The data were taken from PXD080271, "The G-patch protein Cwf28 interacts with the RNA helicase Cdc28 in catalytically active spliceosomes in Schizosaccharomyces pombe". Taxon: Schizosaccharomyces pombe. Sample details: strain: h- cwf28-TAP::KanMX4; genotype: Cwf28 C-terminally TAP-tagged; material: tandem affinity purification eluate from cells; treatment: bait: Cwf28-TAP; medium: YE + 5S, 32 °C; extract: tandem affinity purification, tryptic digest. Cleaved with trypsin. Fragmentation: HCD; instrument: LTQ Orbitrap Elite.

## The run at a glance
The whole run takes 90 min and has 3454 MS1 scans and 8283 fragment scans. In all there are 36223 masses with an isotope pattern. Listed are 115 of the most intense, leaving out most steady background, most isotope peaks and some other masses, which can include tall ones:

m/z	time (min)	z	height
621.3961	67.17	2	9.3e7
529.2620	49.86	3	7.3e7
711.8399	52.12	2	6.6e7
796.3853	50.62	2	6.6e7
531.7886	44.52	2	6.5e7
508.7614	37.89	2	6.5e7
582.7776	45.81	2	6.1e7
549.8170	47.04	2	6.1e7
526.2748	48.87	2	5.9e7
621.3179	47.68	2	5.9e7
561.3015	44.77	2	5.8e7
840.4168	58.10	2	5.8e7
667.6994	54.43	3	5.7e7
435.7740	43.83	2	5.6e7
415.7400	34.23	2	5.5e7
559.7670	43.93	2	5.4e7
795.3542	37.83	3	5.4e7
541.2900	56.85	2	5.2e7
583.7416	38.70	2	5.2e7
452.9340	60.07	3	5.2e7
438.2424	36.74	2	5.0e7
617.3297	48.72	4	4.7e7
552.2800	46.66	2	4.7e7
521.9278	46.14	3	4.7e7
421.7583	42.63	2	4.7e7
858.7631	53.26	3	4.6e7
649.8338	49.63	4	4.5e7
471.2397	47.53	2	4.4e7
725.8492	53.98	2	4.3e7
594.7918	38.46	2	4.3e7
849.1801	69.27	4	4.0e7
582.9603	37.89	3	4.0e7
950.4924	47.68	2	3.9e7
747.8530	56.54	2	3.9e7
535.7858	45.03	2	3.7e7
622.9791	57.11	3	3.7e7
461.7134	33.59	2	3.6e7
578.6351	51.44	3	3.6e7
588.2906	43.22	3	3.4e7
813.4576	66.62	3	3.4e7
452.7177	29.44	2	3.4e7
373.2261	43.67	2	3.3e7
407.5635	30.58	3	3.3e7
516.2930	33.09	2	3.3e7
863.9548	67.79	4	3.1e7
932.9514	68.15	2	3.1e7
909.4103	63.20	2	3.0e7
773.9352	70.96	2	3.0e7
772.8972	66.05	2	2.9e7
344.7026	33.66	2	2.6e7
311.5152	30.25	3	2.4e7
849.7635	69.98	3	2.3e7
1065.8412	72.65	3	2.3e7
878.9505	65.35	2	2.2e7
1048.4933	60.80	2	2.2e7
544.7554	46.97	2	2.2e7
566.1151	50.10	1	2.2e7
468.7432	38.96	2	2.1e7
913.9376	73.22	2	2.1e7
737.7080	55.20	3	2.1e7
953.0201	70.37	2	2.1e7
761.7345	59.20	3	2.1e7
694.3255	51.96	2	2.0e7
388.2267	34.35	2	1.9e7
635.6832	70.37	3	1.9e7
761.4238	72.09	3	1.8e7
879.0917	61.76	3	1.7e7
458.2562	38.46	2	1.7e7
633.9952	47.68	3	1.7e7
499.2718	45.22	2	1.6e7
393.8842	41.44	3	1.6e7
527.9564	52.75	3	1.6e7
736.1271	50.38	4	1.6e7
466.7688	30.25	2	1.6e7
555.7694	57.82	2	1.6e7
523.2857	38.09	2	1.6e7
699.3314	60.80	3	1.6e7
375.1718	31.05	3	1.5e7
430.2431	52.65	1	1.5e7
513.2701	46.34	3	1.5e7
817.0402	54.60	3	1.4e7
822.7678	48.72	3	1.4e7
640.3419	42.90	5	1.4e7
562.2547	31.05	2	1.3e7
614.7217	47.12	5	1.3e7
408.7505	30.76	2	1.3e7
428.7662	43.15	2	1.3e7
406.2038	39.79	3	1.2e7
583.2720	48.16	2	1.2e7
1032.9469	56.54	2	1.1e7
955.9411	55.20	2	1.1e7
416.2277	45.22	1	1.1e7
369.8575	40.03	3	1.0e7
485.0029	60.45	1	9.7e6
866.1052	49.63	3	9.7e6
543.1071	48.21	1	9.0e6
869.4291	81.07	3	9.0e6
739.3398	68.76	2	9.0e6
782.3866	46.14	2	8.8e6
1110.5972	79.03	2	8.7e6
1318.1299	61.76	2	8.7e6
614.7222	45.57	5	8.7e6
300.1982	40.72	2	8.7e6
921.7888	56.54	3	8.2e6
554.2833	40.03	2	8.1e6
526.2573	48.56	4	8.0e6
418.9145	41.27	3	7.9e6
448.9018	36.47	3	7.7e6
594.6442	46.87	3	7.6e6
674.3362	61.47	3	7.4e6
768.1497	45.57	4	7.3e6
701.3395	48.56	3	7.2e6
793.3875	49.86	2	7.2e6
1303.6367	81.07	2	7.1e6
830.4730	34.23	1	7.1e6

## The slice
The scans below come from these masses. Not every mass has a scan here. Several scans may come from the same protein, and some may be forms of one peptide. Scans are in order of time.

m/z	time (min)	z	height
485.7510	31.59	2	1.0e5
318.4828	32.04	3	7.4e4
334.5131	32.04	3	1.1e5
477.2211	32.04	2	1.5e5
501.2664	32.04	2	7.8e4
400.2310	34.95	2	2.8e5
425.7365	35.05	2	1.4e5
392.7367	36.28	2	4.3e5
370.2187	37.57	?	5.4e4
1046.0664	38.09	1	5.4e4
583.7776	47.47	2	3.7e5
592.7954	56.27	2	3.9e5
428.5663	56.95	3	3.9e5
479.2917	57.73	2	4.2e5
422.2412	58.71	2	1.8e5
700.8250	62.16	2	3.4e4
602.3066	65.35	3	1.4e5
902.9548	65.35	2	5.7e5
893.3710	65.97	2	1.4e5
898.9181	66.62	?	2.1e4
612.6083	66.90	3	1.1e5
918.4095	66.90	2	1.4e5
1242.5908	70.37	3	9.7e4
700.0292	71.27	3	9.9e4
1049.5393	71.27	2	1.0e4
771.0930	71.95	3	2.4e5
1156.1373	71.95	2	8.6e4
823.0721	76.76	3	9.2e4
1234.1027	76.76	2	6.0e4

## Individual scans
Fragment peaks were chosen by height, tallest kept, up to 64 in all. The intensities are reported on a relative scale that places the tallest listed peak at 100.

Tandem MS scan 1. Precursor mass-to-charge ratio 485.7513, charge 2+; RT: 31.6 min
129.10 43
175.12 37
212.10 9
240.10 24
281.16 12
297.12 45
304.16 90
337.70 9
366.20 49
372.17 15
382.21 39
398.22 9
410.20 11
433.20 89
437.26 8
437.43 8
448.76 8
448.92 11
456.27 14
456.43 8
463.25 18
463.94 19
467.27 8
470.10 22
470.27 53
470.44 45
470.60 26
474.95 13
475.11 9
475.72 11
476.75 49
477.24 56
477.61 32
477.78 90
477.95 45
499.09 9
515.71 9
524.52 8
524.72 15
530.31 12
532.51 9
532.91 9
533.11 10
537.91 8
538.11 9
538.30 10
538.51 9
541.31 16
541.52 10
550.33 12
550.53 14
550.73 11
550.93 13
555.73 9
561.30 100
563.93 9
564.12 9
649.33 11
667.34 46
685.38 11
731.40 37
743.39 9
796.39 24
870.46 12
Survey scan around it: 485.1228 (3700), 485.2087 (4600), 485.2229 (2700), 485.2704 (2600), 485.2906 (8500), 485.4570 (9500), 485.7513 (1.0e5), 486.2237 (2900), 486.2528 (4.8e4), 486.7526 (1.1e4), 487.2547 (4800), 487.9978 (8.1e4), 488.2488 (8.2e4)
Peak annotations:
  175.12 y1
  212.10 a2
  240.10 b2
  281.16 y4++
  297.12 b3
  304.16 y2
  366.20 y6++
  382.21 a4
  410.20 b4
  433.20 y3
  476.75 parent-H2O++
  477.24 parent-NH3++
  538.30 b5
  561.30 y4
  649.33 b6-H2O
  667.34 b6
  731.40 y6
  796.39 b7
Sequences that fit: {"[Gln->pyro-Glu]-QQGLKEER": "99%"}

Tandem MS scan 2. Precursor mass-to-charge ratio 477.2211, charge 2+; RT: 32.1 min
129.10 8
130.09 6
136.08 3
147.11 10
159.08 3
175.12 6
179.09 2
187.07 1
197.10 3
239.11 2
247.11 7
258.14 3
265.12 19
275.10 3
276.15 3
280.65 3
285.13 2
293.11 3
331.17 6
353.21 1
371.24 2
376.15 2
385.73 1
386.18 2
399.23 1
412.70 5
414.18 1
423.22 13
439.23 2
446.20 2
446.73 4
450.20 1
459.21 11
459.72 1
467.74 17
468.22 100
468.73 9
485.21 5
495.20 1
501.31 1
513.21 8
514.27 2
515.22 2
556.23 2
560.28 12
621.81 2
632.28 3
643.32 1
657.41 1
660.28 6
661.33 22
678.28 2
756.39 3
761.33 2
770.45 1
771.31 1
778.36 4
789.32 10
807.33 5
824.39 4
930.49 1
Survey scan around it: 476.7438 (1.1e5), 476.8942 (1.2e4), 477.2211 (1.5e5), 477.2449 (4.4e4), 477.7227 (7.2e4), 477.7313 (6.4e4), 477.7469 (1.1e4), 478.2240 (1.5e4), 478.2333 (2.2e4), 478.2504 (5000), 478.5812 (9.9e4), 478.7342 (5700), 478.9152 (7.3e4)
Peak annotations:
  129.10 y1-H2O
  130.09 y1-NH3
  136.08 imm Y
  147.11 y1
  239.11 int TH
  258.14 y2-H2O
  265.12 a2
  275.10 b2-H2O
  276.15 y2
  280.65 y4++
  285.13 int HF
  293.11 b2
  331.17 y5++
  376.15 b3-H2O
  386.18 int THF
  412.70 y6++
  414.18 int HFE
  423.22 y3
  468.22 parent-H2O++
  513.21 b4-H2O
  560.28 y4
  643.32 y5-H2O
  660.28 b5-H2O
  661.33 y5
  678.28 b5
  789.32 b6-H2O
  807.33 b6
  824.39 y6
Sequences that fit: {"EYTHFEK": "99%"}

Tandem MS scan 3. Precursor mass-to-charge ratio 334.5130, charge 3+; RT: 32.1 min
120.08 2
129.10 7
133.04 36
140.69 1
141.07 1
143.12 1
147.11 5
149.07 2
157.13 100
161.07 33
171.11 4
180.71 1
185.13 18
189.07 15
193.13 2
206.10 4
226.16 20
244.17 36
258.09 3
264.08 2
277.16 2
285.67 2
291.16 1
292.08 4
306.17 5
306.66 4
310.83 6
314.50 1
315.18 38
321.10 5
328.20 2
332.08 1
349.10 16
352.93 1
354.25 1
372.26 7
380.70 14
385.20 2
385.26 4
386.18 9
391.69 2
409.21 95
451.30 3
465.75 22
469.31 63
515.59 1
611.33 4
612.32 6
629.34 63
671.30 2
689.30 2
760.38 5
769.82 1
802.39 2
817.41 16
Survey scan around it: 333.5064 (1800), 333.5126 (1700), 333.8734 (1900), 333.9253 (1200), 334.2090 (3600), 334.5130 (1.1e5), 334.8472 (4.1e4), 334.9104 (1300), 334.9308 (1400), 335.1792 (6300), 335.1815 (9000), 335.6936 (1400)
Peak annotations:
  129.10 y1-H2O
  133.04 imm C(cam)
  143.12 int LG-CO
  147.11 y1
  157.13 a2
  161.07 int GM-CO
  171.11 int LG
  185.13 b2
  189.07 int GM
  226.16 y2-H2O
  244.17 y2
  258.09 int C[Carbamidomethyl]P
  264.08 int MC[Carbamidomethyl]-CO
  292.08 int MC[Carbamidomethyl]
  306.66 y5-NH3++
  310.83 y8+++
  315.18 y5++
  349.10 int GMC[Carbamidomethyl]
  354.25 y3-H2O
  372.26 y3
  380.70 y6++
  386.18 int C[Carbamidomethyl]PK
  409.21 y7++
  451.30 y4-H2O
  465.75 y8++
  469.31 y4
  612.32 y5-NH3
  629.34 y5
  760.38 y6
  817.41 y7
Sequences that fit: {"ALGMC[Carbamidomethyl]PKPK": "99%"}

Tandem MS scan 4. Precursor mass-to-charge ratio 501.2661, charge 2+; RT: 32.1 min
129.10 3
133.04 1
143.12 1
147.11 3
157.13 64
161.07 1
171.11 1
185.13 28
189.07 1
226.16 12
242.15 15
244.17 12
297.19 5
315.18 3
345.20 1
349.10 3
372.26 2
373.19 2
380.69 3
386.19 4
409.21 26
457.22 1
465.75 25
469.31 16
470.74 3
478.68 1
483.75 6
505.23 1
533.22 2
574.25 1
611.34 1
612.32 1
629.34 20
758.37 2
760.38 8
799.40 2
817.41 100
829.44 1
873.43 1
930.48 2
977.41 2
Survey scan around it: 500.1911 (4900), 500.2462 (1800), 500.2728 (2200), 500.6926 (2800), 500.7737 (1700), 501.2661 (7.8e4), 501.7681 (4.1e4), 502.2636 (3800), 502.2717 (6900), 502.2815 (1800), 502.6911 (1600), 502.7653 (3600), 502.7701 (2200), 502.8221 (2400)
The same neutral mass as scan 3, in a different charge state and at about the same time. Shared peaks include that scan's y4, y5, y5++, y6, y6++, y7, y7++ and y8++.
Peak annotations:
  129.10 y1-H2O
  133.04 imm C(cam)
  143.12 int LG-CO
  147.11 y1
  157.13 a2
  161.07 int GM-CO
  171.11 int LG
  185.13 b2
  189.07 int GM
  226.16 y2-H2O
  242.15 b3
  244.17 y2
  315.18 y5++
  345.20 a4
  349.10 int GMC[Carbamidomethyl]
  372.26 y3
  373.19 b4
  380.69 y6++
  386.19 int C[Carbamidomethyl]PK
  409.21 y7++
  465.75 y8++
  469.31 y4
  505.23 a5
  533.22 b5
  612.32 y5-NH3
  629.34 y5
  758.37 b7
  760.38 y6
  817.41 y7
  930.48 y8
Sequences that fit: {"ALGMC[Carbamidomethyl]PKPK": "99%"}

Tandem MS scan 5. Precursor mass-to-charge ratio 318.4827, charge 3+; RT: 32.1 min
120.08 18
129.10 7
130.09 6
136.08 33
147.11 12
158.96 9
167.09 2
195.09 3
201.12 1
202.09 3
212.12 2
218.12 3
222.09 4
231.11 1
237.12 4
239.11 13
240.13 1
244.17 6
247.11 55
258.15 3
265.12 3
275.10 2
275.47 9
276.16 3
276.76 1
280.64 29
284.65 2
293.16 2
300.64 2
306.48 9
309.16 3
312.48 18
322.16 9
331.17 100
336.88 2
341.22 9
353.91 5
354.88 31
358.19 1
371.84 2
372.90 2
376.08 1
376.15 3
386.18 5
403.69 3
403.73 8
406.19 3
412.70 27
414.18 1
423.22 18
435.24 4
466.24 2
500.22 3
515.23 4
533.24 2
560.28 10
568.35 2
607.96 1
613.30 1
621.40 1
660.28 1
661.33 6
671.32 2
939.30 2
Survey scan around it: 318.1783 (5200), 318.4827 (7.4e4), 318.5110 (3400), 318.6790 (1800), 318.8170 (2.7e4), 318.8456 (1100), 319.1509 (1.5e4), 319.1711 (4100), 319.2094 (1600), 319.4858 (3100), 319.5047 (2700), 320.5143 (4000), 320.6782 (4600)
Same neutral mass as scan 2, in a different charge state and at about the same time. Shared peaks include scan 2's y1, y2, y3, y4, y4++, y5, y5++ and y6++.
Peak annotations:
  120.08 imm F
  129.10 y1-H2O
  130.09 y1-NH3
  136.08 imm Y
  147.11 y1
  212.12 y3++
  239.11 int TH
  258.15 y2-H2O
  265.12 a2
  275.10 b2-H2O
  275.47 y6+++
  276.16 y2
  280.64 y4++
  312.48 parent-H2O+++
  322.16 y5-H2O++
  331.17 y5++
  376.15 b3-H2O
  386.18 int THF
  403.69 y6-H2O++
  406.19 y3-NH3
  412.70 y6++
  414.18 int HFE
  423.22 y3
  515.23 int THFE
  560.28 y4
  660.28 b5-H2O
  661.33 y5
Sequences that fit: {"EYTHFEK": "99%"}

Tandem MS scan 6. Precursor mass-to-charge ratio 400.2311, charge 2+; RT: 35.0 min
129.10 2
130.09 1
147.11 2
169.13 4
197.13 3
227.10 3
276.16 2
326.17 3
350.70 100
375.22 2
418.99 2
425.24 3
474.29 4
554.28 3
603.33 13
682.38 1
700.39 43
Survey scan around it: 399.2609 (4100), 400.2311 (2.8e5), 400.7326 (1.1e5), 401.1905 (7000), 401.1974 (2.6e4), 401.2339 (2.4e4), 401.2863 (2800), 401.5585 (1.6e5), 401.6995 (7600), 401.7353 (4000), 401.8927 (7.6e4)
Peak annotations:
  129.10 y1-H2O
  130.09 y1-NH3
  147.11 y1
  169.13 a2
  197.13 b2
  227.10 int PE
  276.16 y2
  326.17 b3
  350.70 y6++
  375.22 y3
  425.24 b4
  474.29 y4
  554.28 int PEVVE
  603.33 y5
  682.38 y6-H2O
  700.39 y6
Sequences that fit: {"VPEVVEK": "99%"}

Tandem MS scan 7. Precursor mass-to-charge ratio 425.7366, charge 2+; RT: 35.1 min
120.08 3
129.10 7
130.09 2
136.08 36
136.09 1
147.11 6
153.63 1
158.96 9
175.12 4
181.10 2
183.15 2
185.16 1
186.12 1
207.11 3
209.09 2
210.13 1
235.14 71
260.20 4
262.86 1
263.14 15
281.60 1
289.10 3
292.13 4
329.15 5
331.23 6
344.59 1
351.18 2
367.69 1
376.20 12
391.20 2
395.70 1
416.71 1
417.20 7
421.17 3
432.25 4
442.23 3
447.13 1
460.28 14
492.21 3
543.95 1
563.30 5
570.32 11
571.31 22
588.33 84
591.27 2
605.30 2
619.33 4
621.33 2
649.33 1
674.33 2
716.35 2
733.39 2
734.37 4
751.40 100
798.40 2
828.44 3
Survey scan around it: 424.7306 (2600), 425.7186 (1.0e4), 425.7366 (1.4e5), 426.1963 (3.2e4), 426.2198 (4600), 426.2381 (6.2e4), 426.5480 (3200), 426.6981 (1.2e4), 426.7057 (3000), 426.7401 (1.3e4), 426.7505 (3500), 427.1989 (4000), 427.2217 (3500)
Peak annotations:
  129.10 y1-H2O
  130.09 y1-NH3
  136.08 imm Y
  147.11 y1
  235.14 a2
  260.20 y2
  263.14 b2
  292.13 int YQ
  329.15 int QEA
  331.23 y3
  367.69 y6-NH3++
  376.20 y6++
  391.20 b3
  421.17 int YQE
  442.23 int QEAL
  460.28 y4
  492.21 int YQEA
  570.32 y5-H2O
  571.31 y5-NH3
  588.33 y5
  591.27 b5
  733.39 y6-H2O
  734.37 y6-NH3
  751.40 y6
Sequences that fit: {"VYQEALK": "99%"}

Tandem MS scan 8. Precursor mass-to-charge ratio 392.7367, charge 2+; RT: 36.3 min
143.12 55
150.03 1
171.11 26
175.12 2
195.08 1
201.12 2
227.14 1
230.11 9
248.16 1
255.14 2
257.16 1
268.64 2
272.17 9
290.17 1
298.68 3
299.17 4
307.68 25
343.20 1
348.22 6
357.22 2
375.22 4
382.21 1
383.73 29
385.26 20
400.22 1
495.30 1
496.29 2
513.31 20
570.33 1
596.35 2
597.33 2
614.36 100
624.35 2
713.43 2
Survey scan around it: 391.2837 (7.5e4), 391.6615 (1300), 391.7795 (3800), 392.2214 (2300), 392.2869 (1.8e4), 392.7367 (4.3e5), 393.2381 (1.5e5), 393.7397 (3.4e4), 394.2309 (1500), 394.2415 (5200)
Peak annotations:
  143.12 a2
  171.11 b2
  175.12 y1
  201.12 int VT
  230.11 int TQ
  255.14 y2-NH3
  257.16 y4++
  272.17 y2
  298.68 y5-H2O++
  299.17 y5-NH3++
  307.68 y5++
  343.20 int TQL
  348.22 y6-H2O++
  357.22 y6++
  382.21 b4-H2O
  383.73 parent-H2O++
  385.26 y3
  400.22 b4
  495.30 y4-H2O
  496.29 y4-NH3
  513.31 y4
  596.35 y5-H2O
  597.33 y5-NH3
  614.36 y5
  713.43 y6
Sequences that fit: {"AVTQLPR": "99%"}

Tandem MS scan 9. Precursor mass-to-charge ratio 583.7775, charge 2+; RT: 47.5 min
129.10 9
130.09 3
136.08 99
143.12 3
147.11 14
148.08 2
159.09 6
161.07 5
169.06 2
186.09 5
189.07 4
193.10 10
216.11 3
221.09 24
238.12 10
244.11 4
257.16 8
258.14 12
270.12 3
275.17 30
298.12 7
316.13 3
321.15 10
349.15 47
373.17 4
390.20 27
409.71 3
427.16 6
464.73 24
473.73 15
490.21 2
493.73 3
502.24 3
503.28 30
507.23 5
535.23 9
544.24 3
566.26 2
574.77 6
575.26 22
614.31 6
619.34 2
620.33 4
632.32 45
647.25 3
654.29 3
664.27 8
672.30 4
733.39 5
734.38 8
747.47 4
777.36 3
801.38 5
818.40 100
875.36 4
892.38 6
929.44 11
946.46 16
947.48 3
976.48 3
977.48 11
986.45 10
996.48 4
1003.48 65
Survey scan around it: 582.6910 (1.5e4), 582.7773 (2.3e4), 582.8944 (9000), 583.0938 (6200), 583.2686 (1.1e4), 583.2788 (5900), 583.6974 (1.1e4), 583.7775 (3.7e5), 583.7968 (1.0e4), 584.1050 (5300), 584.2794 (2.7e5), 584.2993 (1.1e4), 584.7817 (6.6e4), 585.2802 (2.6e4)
Peak annotations:
  129.10 y1-H2O
  130.09 y1-NH3
  136.08 imm Y
  147.11 y1
  159.09 imm W
  186.09 int GQ
  193.10 a2
  221.09 b2
  257.16 y2-H2O
  258.14 y2-NH3
  275.17 y2
  298.12 int WE-H2O
  316.13 int WE
  321.15 a3
  349.15 b3
  373.17 y3-NH3
  390.20 y3
  409.71 y6++
  464.73 y7-H2O++
  473.73 y7++
  493.73 y8-NH3++
  502.24 y8++
  503.28 y4
  507.23 a4
  535.23 b4
  544.24 int WELD
  574.77 parent-H2O++
  575.26 parent-NH3++
  614.31 y5-H2O
  632.32 y5
  647.25 b5-NH3
  664.27 b5
  777.36 b6
  801.38 y6-NH3
  818.40 y6
  875.36 b7-NH3
  892.38 b7
  929.44 y7-NH3
  946.46 y7
  986.45 y8-NH3
  1003.48 y8
Sequences that fit: {"YGQWELDQK": "99%"}

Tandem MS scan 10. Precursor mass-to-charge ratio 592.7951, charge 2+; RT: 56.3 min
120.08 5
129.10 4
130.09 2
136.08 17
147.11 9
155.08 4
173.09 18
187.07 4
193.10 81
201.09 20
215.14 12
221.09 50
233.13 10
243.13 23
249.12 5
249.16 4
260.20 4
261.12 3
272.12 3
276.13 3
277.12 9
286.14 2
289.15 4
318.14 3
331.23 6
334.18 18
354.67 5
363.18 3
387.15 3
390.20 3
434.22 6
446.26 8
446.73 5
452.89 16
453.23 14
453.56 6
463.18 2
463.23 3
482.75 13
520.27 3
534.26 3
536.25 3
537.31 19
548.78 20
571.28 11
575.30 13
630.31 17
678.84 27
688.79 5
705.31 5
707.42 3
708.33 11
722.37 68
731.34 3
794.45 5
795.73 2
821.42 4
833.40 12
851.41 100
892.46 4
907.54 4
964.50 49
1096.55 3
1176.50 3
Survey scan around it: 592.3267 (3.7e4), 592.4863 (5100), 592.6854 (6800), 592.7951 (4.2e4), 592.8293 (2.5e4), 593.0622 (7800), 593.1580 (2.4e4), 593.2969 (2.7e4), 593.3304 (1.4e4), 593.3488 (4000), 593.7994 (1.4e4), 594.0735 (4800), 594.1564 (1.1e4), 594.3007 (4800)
Peak annotations:
  120.08 imm F
  129.10 y1-H2O
  130.09 y1-NH3
  136.08 imm Y
  147.11 y1
  187.07 int DA
  193.10 a2
  215.14 int IE-CO
  221.09 b2
  243.13 int IE
  249.12 int EF-CO
  260.20 y2
  277.12 int EF
  331.23 y3
  334.18 b3
  390.20 int IEF
  446.26 y4
  463.18 int FEDA
  482.75 y8++
  575.30 y5
  722.37 y6
  833.40 y7-H2O
  851.41 y7
  964.50 y8
Sequences that fit: {"GYIEFEDAIK": "99%"}
Probably mixed in: AEADSTSDENLKDLLPYGFAIHHAGMR/5 at m/z 592.49, with b2 201.09, b3 272.12, y3 363.18, b4 387.15, y4 434.22, y5 571.28, y6 708.33, y7 821.42, y8 892.46, y10 1096.55

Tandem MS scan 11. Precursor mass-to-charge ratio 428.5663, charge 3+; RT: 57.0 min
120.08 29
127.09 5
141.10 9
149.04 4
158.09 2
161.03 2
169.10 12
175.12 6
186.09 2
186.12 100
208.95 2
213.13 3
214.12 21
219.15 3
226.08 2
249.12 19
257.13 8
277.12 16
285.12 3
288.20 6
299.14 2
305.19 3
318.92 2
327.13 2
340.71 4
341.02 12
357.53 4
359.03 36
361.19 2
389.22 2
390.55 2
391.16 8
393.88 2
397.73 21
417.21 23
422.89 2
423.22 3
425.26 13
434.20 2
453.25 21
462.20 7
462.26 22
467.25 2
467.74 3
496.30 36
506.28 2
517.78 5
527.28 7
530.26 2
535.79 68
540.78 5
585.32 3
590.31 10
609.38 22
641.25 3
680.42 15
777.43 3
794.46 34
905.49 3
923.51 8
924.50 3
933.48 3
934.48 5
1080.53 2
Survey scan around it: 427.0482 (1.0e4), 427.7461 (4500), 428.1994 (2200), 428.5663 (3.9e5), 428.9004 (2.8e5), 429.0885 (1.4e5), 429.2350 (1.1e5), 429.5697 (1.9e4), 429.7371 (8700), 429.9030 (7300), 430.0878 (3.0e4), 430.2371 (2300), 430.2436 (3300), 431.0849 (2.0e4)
Peak annotations:
  120.08 imm F
  158.09 y1-NH3
  175.12 y1
  186.12 a2
  213.13 y3++
  214.12 b2
  249.12 int FE-CO
  277.12 int FE
  288.20 y2
  305.19 y5++
  340.71 y6++
  357.53 y9+++
  361.19 b3
  389.22 y7-NH3++
  390.55 y10+++
  391.16 int FEN
  397.73 y7++
  422.89 parent-NH3+++
  425.26 y3
  453.25 y8-H2O++
  462.20 int FENA
  462.26 y8++
  496.30 y4
  527.28 y9-NH3++
  535.79 y9++
  585.32 y10++
  609.38 y5
  680.42 y6
  794.46 y7
  905.49 y8-H2O
  923.51 y8
Sequences that fit: {"NVFENALAHLR": "99%"}

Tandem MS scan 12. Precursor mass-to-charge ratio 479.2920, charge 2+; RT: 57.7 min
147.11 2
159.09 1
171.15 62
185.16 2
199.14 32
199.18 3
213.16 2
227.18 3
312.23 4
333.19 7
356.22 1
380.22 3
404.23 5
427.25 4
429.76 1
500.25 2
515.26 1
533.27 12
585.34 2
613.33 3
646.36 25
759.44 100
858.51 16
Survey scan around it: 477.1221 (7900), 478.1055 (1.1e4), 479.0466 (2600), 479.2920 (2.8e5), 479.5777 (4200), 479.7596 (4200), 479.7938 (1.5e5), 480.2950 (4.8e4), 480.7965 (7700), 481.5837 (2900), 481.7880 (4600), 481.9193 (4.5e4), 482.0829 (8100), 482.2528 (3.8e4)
Peak annotations:
  147.11 y1
  159.09 imm W
  171.15 a2
  185.16 int VL-CO
  199.14 b2
  199.18 int LL-CO
  213.16 int VL
  227.18 int LL
  312.23 b3
  333.19 y2
  356.22 int LLE
  380.22 y6++
  404.23 y3
  427.25 int LLEA
  429.76 y7++
  500.25 int LEAW
  515.26 y4-H2O
  533.27 y4
  646.36 y5
  759.44 y6
  858.51 y7
Sequences that fit: {"VVLLEAWK": "99%"}

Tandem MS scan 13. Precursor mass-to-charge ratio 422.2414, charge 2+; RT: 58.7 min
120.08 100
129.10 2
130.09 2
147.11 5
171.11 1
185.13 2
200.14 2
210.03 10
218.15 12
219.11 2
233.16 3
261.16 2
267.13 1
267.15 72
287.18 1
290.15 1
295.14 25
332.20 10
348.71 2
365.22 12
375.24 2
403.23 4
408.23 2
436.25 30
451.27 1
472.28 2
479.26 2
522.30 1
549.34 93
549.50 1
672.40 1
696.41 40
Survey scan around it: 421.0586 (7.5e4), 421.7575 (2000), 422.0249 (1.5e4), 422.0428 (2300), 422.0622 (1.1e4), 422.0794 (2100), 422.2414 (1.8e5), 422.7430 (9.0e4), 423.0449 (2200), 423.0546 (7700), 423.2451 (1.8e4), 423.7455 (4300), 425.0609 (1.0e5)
Peak annotations:
  120.08 imm F
  129.10 y1-H2O
  130.09 y1-NH3
  147.11 y1
  185.13 int IA
  200.14 y2-H2O
  218.15 y2
  219.11 int AF
  233.16 int FI-CO
  261.16 int FI
  267.15 a2
  290.15 int AFA
  295.14 b2
  332.20 int FIA
  348.71 y6++
  365.22 y3
  403.23 int IAFA
  408.23 b3
  436.25 y4
  451.27 a4
  479.26 b4
  549.34 y5
  696.41 y6
Sequences that fit: {"FFIAFAK": "99%"}

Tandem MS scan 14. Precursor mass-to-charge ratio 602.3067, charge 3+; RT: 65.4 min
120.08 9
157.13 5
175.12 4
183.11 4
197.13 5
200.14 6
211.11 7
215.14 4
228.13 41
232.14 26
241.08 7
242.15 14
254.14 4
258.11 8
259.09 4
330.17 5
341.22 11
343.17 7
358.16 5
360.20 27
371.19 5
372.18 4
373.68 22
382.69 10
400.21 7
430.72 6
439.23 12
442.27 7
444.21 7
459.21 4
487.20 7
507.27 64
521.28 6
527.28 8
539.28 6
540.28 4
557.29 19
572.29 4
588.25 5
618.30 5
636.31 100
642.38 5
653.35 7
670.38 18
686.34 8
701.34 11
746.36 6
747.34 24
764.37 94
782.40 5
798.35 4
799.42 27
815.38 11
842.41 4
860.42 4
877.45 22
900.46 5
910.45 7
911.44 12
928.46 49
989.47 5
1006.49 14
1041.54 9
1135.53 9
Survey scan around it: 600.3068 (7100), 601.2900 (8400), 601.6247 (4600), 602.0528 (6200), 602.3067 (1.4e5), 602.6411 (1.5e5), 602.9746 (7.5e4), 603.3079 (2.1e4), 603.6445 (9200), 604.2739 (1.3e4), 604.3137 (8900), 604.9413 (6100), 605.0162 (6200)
Peak annotations:
  120.08 imm F
  175.12 y1
  197.13 int IT-H2O
  200.14 a2
  211.11 b2-NH3
  215.14 int IT
  228.13 b2
  232.14 y2
  241.08 int EE-H2O
  242.15 int LQ
  254.14 y4++
  258.11 int QE
  259.09 int EE
  330.17 int ITD
  341.22 b3
  343.17 y3-NH3
  358.16 int DLE
  360.20 y3
  371.19 int ELQ
  372.18 int LEE
  373.68 y6-H2O++
  382.69 y6++
  430.72 y7-NH3++
  439.23 y7++
  442.27 b4
  444.21 int NITD
  459.21 int TDLE
  487.20 int DLEE
  507.27 y4
  539.28 b5-H2O
  557.29 b5
  618.30 y5-H2O
  636.31 y5
  642.38 a6
  653.35 b6-NH3
  670.38 b6
  746.36 y6-H2O
  747.34 y6-NH3
  764.37 y6
  782.40 b7-NH3
  799.42 b7
  860.42 y7-NH3
  877.45 y7
  900.46 a8
  910.45 b8-H2O
  911.44 b8-NH3
  928.46 b8
  989.47 y8-NH3
  1006.49 y8
  1041.54 b9
  1135.53 y9
Sequences that fit: {"INITDLEELQEFQGR": "99%"}

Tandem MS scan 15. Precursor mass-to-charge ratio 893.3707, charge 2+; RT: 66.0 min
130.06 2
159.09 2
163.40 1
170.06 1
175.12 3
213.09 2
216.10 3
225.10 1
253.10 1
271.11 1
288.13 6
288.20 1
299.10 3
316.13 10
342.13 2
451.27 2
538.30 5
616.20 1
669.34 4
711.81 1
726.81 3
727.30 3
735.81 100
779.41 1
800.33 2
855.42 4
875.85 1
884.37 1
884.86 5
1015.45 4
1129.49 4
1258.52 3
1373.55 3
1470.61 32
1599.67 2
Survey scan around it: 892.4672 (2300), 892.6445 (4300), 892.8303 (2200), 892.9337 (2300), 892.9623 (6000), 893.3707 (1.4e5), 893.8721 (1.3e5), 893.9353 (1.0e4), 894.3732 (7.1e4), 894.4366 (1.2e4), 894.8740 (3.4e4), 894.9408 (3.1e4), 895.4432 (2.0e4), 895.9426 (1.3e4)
Peak annotations:
  159.09 imm W
  175.12 y1
  213.09 int PD
  288.13 a2
  288.20 y2
  316.13 b2
  342.13 int EPD
  451.27 y3
  538.30 y4
  616.20 int PDENC[Carbamidomethyl]
  669.34 y5
  726.81 y11-H2O++
  727.30 y11-NH3++
  735.81 y11++
  800.33 y12++
  855.42 y6
  884.37 parent-H2O++
  884.86 parent-NH3++
  1015.45 y7
  1129.49 y8
  1258.52 y9
  1373.55 y10
  1470.61 y11
  1599.67 y12
Sequences that fit: {"WEPDENC[Carbamidomethyl]WMSYIR": "99%"}

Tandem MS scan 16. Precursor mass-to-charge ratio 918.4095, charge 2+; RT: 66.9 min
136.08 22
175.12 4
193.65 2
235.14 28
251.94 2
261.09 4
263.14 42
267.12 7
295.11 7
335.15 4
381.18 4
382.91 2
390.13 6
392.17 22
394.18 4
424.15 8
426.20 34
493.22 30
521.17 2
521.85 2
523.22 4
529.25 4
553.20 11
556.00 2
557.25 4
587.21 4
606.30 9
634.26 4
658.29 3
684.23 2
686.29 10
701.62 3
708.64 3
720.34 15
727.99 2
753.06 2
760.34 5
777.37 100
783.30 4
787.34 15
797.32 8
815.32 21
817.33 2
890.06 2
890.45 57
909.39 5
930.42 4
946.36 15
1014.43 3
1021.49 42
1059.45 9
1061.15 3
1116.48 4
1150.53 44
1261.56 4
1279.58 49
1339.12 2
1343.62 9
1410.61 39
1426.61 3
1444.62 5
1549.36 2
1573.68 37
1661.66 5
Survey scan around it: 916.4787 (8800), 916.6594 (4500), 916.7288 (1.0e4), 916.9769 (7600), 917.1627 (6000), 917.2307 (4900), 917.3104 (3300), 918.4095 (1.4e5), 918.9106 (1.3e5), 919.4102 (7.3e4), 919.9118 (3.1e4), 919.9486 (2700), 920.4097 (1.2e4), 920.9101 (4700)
Peak annotations:
  136.08 imm Y
  175.12 y1
  235.14 a2
  261.09 int ME
  263.14 b2
  267.12 int YM-CO
  295.11 int YM
  335.15 y2
  390.13 int MEE
  392.17 y3
  394.18 int VYM
  424.15 int YME
  426.20 b3
  493.22 y4
  523.22 int VYME
  529.25 a4
  557.25 b4
  606.30 y5
  658.29 a5
  686.29 b5
  720.34 y6
  760.34 y7-NH3
  777.37 y7
  787.34 y13++
  797.32 b6-H2O
  815.32 b6
  890.45 y8
  909.39 parent-H2O++
  946.36 b7
  1021.49 y9
  1059.45 b8
  1116.48 b9
  1150.53 y10
  1261.56 y11-H2O
  1279.58 y11
  1410.61 y12
  1573.68 y13
Sequences that fit: {"YVYMEEMLGNITGC[Carbamidomethyl]R": "99%"}

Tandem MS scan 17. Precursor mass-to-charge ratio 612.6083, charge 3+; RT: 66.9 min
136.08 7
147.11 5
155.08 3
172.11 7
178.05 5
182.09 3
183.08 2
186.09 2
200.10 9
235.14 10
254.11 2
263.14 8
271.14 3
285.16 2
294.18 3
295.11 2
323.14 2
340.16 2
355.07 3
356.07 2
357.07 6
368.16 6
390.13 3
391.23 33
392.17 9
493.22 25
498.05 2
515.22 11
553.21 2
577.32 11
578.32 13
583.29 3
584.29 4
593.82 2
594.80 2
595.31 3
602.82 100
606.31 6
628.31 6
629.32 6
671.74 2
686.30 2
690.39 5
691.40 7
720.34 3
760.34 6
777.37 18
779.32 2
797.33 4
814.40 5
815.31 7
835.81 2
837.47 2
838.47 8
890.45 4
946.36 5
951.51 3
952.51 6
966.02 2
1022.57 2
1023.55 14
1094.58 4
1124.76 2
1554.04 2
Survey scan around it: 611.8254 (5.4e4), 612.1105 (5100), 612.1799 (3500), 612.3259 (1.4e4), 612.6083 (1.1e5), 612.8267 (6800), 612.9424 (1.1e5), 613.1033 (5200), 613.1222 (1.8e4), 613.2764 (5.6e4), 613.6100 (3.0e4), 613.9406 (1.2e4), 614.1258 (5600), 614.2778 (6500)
Same neutral mass as scan 16, in a different charge state and at about the same time. Recurring here: that scan's b2, b7, y3, y4, y5, y6, y7 and y8.
Peak annotations:
  136.08 imm Y
  235.14 a2
  263.14 b2
  285.16 int LGN
  390.13 int MEE
  392.17 y3
  493.22 y4
  606.31 y5
  720.34 y6
  760.34 y7-NH3
  777.37 y7
  797.33 b6-H2O
  890.45 y8
  946.36 b7
Sequences that fit: {"YVYMEEMLGNITGC[Carbamidomethyl]R": "99%"}

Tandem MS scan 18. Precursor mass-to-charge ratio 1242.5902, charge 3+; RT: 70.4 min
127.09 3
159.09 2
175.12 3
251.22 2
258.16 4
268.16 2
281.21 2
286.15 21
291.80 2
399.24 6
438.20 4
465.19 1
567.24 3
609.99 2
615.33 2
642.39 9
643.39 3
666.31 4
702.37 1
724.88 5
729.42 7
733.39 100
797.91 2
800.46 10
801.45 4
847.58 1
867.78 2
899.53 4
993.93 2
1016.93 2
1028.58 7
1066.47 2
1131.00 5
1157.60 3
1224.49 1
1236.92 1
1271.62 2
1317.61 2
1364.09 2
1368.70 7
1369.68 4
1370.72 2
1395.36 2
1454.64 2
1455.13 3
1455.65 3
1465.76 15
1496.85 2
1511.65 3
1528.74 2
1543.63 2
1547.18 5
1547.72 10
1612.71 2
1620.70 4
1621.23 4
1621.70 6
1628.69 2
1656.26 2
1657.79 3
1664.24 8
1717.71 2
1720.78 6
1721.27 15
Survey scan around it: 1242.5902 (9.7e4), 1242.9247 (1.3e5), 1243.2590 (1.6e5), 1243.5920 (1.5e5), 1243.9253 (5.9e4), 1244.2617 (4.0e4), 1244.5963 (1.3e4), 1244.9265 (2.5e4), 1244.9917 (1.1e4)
Peak annotations:
  159.09 imm W
  175.12 y1
  258.16 a2
  286.15 b2
  399.24 b3
  438.20 int EPPN
  567.24 int PPNEE
  615.33 b5-H2O
  642.39 y6
  666.31 int PPNEEV
  724.88 y14-NH3++
  729.42 y7
  733.39 y14++
  797.91 y15++
  800.46 y8
  899.53 y9
  1028.58 y10
  1066.47 b18++
  1131.00 b19++
  1157.60 y11
  1236.92 parent-NH3+++
  1368.70 y13
  1454.64 b25-H2O++
  1455.13 b25-NH3++
  1465.76 y14
  1664.24 y30++
  1720.78 y31++
  1721.27 y31++ 13C
Sequences that fit: {"VWISFANFEIAHLEDDDEEPPNEEVASPTAVVR": "90%"}

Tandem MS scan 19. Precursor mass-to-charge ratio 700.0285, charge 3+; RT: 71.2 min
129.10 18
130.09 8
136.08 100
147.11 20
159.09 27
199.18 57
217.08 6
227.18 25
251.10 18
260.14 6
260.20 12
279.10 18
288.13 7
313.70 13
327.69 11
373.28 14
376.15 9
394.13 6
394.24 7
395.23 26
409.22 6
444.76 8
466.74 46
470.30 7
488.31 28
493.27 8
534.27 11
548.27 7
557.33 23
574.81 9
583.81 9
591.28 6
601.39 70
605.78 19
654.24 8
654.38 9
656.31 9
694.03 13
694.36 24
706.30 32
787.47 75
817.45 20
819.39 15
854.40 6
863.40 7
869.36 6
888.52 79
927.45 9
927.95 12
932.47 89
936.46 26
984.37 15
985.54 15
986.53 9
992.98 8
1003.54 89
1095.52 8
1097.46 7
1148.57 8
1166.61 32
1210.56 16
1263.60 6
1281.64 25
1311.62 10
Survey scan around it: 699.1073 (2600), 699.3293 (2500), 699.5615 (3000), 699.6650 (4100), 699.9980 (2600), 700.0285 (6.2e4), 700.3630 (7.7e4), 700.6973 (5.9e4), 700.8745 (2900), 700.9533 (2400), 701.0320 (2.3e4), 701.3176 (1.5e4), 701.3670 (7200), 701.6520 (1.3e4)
Peak annotations:
  129.10 y1-H2O
  130.09 y1-NH3
  136.08 imm Y
  147.11 y1
  159.09 imm W
  199.18 a2
  217.08 int DT
  227.18 b2
  251.10 int YD-CO
  260.14 int TW-CO
  260.20 y2
  279.10 int YD
  288.13 int TW
  327.69 b6++
  373.28 y3
  376.15 int PYD
  394.13 int DYD
  394.24 y6++
  409.22 b7++
  444.76 y7++
  466.74 b8++
  470.30 b4
  488.31 y4
  493.27 y8-H2O++
  548.27 b9++
  557.33 b5
  574.81 y9-H2O++
  583.81 y9++
  601.39 y5
  605.78 b10++
  654.24 int PYDYD
  654.38 b6
  656.31 b11++
  694.03 parent-H2O+++
  694.36 parent-NH3+++
  787.47 y6
  817.45 b7
  854.40 b14-H2O++
  863.40 b14++
  888.52 y7
  927.45 y15-H2O++
  927.95 y15-NH3++
  932.47 b8
  936.46 y15++
  985.54 y8-H2O
  986.53 y8-NH3
  1003.54 y8
  1166.61 y9
  1210.56 b10
  1281.64 y10
  1311.62 b11
Sequences that fit: {"LLKDSPYDYDTWLDLLK": "99%"}

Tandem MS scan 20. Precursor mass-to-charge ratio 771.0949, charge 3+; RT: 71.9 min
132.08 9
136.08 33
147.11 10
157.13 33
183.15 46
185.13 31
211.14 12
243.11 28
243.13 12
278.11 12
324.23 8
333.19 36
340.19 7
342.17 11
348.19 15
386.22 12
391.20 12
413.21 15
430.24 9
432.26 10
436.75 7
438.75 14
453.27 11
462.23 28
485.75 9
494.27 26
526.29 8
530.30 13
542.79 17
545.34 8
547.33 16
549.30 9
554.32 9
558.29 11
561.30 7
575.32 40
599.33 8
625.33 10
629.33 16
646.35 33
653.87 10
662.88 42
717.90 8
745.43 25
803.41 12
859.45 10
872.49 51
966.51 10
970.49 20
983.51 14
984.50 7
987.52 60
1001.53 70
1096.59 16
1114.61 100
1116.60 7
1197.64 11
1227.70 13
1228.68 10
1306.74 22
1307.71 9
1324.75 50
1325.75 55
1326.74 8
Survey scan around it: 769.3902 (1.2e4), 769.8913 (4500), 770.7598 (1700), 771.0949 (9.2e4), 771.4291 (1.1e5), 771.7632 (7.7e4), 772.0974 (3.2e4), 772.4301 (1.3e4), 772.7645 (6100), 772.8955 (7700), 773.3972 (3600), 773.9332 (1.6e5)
Peak annotations:
  136.08 imm Y
  147.11 y1
  157.13 a2
  183.15 int PI-CO
  185.13 b2
  211.14 int PI
  243.11 int NQ
  243.13 int LE
  278.11 int YN
  324.23 int PIL
  333.19 y2
  340.19 int PEL
  342.17 int VNQ
  348.19 b3
  386.22 y6++
  391.20 int LYN
  413.21 int AVNQ
  432.26 y3
  436.75 y7++
  453.27 int PILE
  462.23 b4
  545.34 y4
  554.32 int PILET
  558.29 b5-NH3
  575.32 b5
  625.33 int PELVW
  629.33 b6-NH3
  646.35 b6
  653.87 y11-H2O++
  662.88 y11++
  717.90 y12-H2O++
  745.43 b7
  872.49 y7
  970.49 b9-NH3
  983.51 y8-H2O
  984.50 y8-NH3
  987.52 b9
  1001.53 y8
  1096.59 y9-H2O
  1114.61 y9
  1227.70 y10
  1306.74 y11-H2O
  1324.75 y11
  1325.75 y11 13C
Sequences that fit: {"ALYNLAVNQPILETPELVWK": "99%"}

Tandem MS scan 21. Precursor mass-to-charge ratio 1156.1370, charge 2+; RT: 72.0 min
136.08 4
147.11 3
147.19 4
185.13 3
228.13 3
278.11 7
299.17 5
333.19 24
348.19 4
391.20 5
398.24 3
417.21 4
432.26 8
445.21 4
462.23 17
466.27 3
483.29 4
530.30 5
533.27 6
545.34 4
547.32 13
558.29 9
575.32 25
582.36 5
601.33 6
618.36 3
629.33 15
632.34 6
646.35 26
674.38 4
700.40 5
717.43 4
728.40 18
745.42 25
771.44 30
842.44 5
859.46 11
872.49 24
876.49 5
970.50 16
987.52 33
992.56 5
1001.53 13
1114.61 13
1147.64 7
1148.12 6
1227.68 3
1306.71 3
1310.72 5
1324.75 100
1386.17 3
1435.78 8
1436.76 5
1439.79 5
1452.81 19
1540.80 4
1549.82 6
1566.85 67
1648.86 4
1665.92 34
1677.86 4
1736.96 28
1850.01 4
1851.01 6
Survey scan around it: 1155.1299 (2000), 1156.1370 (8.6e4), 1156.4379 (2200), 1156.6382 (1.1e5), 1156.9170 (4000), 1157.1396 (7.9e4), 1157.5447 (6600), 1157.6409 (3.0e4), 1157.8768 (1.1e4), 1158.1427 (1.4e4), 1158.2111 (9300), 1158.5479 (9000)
The same neutral mass as scan 20, in a different charge state and at about the same time. Recurring here: that scan's y1, y2, y3, y4, y7, y8, y9 and y11.
Peak annotations:
  136.08 imm Y
  147.11 y1
  185.13 b2
  228.13 int NL
  278.11 int YN
  299.17 int NLA
  333.19 y2
  348.19 b3
  391.20 int LYN
  398.24 int NLAV
  432.26 y3
  445.21 b4-NH3
  462.23 b4
  545.34 y4
  547.32 a5
  558.29 b5-NH3
  575.32 b5
  618.36 a6
  629.33 b6-NH3
  646.35 b6
  674.38 y5
  717.43 a7
  728.40 b7-NH3
  745.42 b7
  771.44 y6
  842.44 b8-NH3
  859.46 b8
  872.49 y7
  970.50 b9-NH3
  987.52 b9
  1001.53 y8
  1114.61 y9
  1147.64 parent-NH3++
  1324.75 y11
  1435.78 y12-NH3
  1439.79 b13
  1452.81 y12
  1549.82 y13-NH3
  1566.85 y13
  1665.92 y14
  1736.96 y15
Sequences that fit: {"ALYNLAVNQPILETPELVWK": "99%"}

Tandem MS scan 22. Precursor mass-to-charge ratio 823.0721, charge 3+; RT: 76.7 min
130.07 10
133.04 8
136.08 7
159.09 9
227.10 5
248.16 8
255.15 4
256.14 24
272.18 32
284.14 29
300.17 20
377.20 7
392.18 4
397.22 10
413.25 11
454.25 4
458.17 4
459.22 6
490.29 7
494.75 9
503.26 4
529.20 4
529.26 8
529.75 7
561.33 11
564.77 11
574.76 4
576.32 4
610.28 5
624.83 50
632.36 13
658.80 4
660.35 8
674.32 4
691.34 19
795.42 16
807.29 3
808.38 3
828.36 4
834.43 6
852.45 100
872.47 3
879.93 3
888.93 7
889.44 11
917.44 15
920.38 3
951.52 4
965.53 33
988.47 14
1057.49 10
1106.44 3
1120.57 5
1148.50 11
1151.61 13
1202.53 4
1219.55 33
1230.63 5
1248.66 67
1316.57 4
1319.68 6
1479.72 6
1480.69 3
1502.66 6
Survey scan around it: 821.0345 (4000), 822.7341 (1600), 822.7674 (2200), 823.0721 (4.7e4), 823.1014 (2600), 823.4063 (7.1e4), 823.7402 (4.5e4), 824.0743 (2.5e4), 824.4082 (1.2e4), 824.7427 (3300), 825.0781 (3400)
Peak annotations:
  133.04 imm C(cam)
  136.08 imm Y
  159.09 imm W
  227.10 int PE
  248.16 y2
  256.14 int PW-CO
  272.18 a2
  284.14 int PW
  300.17 b2
  377.20 y3
  392.18 int LYD
  397.22 int PWL
  413.25 b3
  458.17 int PEAC[Carbamidomethyl]
  490.29 y4
  561.33 y5
  576.32 b4
  624.83 y11++
  632.36 y6
  660.35 y12++
  691.34 b5
  795.42 y7
  834.43 y8-H2O
  852.45 y8
  879.93 y16-H2O++
  888.93 y16++
  889.44 y16++ 13C
  917.44 b7
  965.53 y9
  988.47 b8
  1148.50 b9
  1151.61 y10
  1219.55 b10
  1248.66 y11
  1479.72 y13
  1502.66 b12
Sequences that fit: {"WILYDPEAC[Carbamidomethyl]APWLGYAALETK": "99%"}

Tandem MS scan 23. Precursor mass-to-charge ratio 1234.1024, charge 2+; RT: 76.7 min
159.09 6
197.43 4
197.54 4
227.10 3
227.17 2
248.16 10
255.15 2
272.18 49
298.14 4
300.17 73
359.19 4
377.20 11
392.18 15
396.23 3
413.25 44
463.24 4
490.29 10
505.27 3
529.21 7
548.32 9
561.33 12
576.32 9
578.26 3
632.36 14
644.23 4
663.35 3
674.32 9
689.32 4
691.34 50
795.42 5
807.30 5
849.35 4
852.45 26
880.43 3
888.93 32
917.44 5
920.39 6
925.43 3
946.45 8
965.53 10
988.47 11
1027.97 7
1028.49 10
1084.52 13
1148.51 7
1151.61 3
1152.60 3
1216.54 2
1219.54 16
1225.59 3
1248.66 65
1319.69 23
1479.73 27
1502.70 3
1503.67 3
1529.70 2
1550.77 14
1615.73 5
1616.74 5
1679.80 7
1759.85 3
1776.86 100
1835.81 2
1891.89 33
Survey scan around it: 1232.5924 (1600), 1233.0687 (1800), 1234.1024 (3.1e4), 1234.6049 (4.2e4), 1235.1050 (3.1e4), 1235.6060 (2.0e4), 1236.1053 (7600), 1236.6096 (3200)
The same neutral mass as scan 22, at another charge and at about the same time. Recurring here: scan 22's y6, y7, y8, y9, y10, y11, y13 and y16++.
Peak annotations:
  159.09 imm W
  227.10 int PE
  227.17 int IL
  248.16 y2
  272.18 a2
  298.14 int PEA
  300.17 b2
  359.19 y3-H2O
  377.20 y3
  392.18 int LYD
  413.25 b3
  490.29 y4
  505.27 int ILYD
  529.21 int PEAC[Carbamidomethyl]A
  548.32 a4
  561.33 y5
  576.32 b4
  632.36 y6
  663.35 a5
  691.34 b5
  795.42 y7
  852.45 y8
  888.93 y16++
  917.44 b7
  946.45 y17++
  965.53 y9
  988.47 b8
  1027.97 y18++
  1084.52 y19++
  1148.51 b9
  1151.61 y10
  1219.54 b10
  1225.59 parent-NH3++
  1248.66 y11
  1319.69 y12
  1479.73 y13
  1550.77 y14
  1679.80 y15
  1759.85 y16-NH3
  1776.86 y16
  1891.89 y17
Sequences that fit: {"WILYDPEAC[Carbamidomethyl]APWLGYAALETK": "99%"}

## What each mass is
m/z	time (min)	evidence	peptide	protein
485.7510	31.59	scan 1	[Gln->pyro-Glu]-QQGLKEER	cwf4
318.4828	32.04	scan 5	EYTHFEK	cwf4
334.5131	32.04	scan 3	ALGMC[Carbamidomethyl]PKPK	cwf4
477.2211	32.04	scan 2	EYTHFEK	cwf4
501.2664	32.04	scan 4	ALGMC[Carbamidomethyl]PKPK	cwf4
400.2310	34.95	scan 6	VPEVVEK	cwf4
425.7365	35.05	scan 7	VYQEALK	cwf4
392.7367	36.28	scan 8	AVTQLPR	cwf4
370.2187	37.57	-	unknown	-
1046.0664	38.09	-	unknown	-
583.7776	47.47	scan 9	YGQWELDQK	cwf4
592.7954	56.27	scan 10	GYIEFEDAIK	cwf4
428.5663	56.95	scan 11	NVFENALAHLR	cwf4
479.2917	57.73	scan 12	VVLLEAWK	cwf4
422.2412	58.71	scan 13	FFIAFAK	cwf4
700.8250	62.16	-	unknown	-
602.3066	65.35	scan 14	INITDLEELQEFQGR	cwf4
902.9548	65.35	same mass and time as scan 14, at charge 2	INITDLEELQEFQGR	cwf4
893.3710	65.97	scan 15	WEPDENC[Carbamidomethyl]WMSYIR	cwf4
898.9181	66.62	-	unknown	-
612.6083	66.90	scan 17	YVYMEEMLGNITGC[Carbamidomethyl]R	cwf4
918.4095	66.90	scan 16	YVYMEEMLGNITGC[Carbamidomethyl]R	cwf4
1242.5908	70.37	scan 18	VWISFANFEIAHLEDDDEEPPNEEVASPTAVVR	cwf4
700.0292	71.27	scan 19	LLKDSPYDYDTWLDLLK	cwf4
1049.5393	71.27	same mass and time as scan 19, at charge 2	LLKDSPYDYDTWLDLLK	cwf4
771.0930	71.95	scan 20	ALYNLAVNQPILETPELVWK	cwf4
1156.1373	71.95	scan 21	ALYNLAVNQPILETPELVWK	cwf4
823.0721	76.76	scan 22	WILYDPEAC[Carbamidomethyl]APWLGYAALETK	cwf4
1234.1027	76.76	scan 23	WILYDPEAC[Carbamidomethyl]APWLGYAALETK	cwf4

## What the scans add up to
- Scans 1, 2, 3, 4, 5, 6, 7, 8, 9, 10, 11, 12, 13, 14, 15, 16, 17, 18, 19, 20, 21, 22 and 23: 18 peptides of Pre-mRNA-splicing factor cwf4 (cwf4, P87312). These scans cover residues 40-54, 76-84, 130-136, 144-158, 167-179, 243-249, 282-288, 311-327, 349-355, 385-391, 427-435, 439-448, 460-480, 489-508, 539-571 and 574-600 of its 674 residues.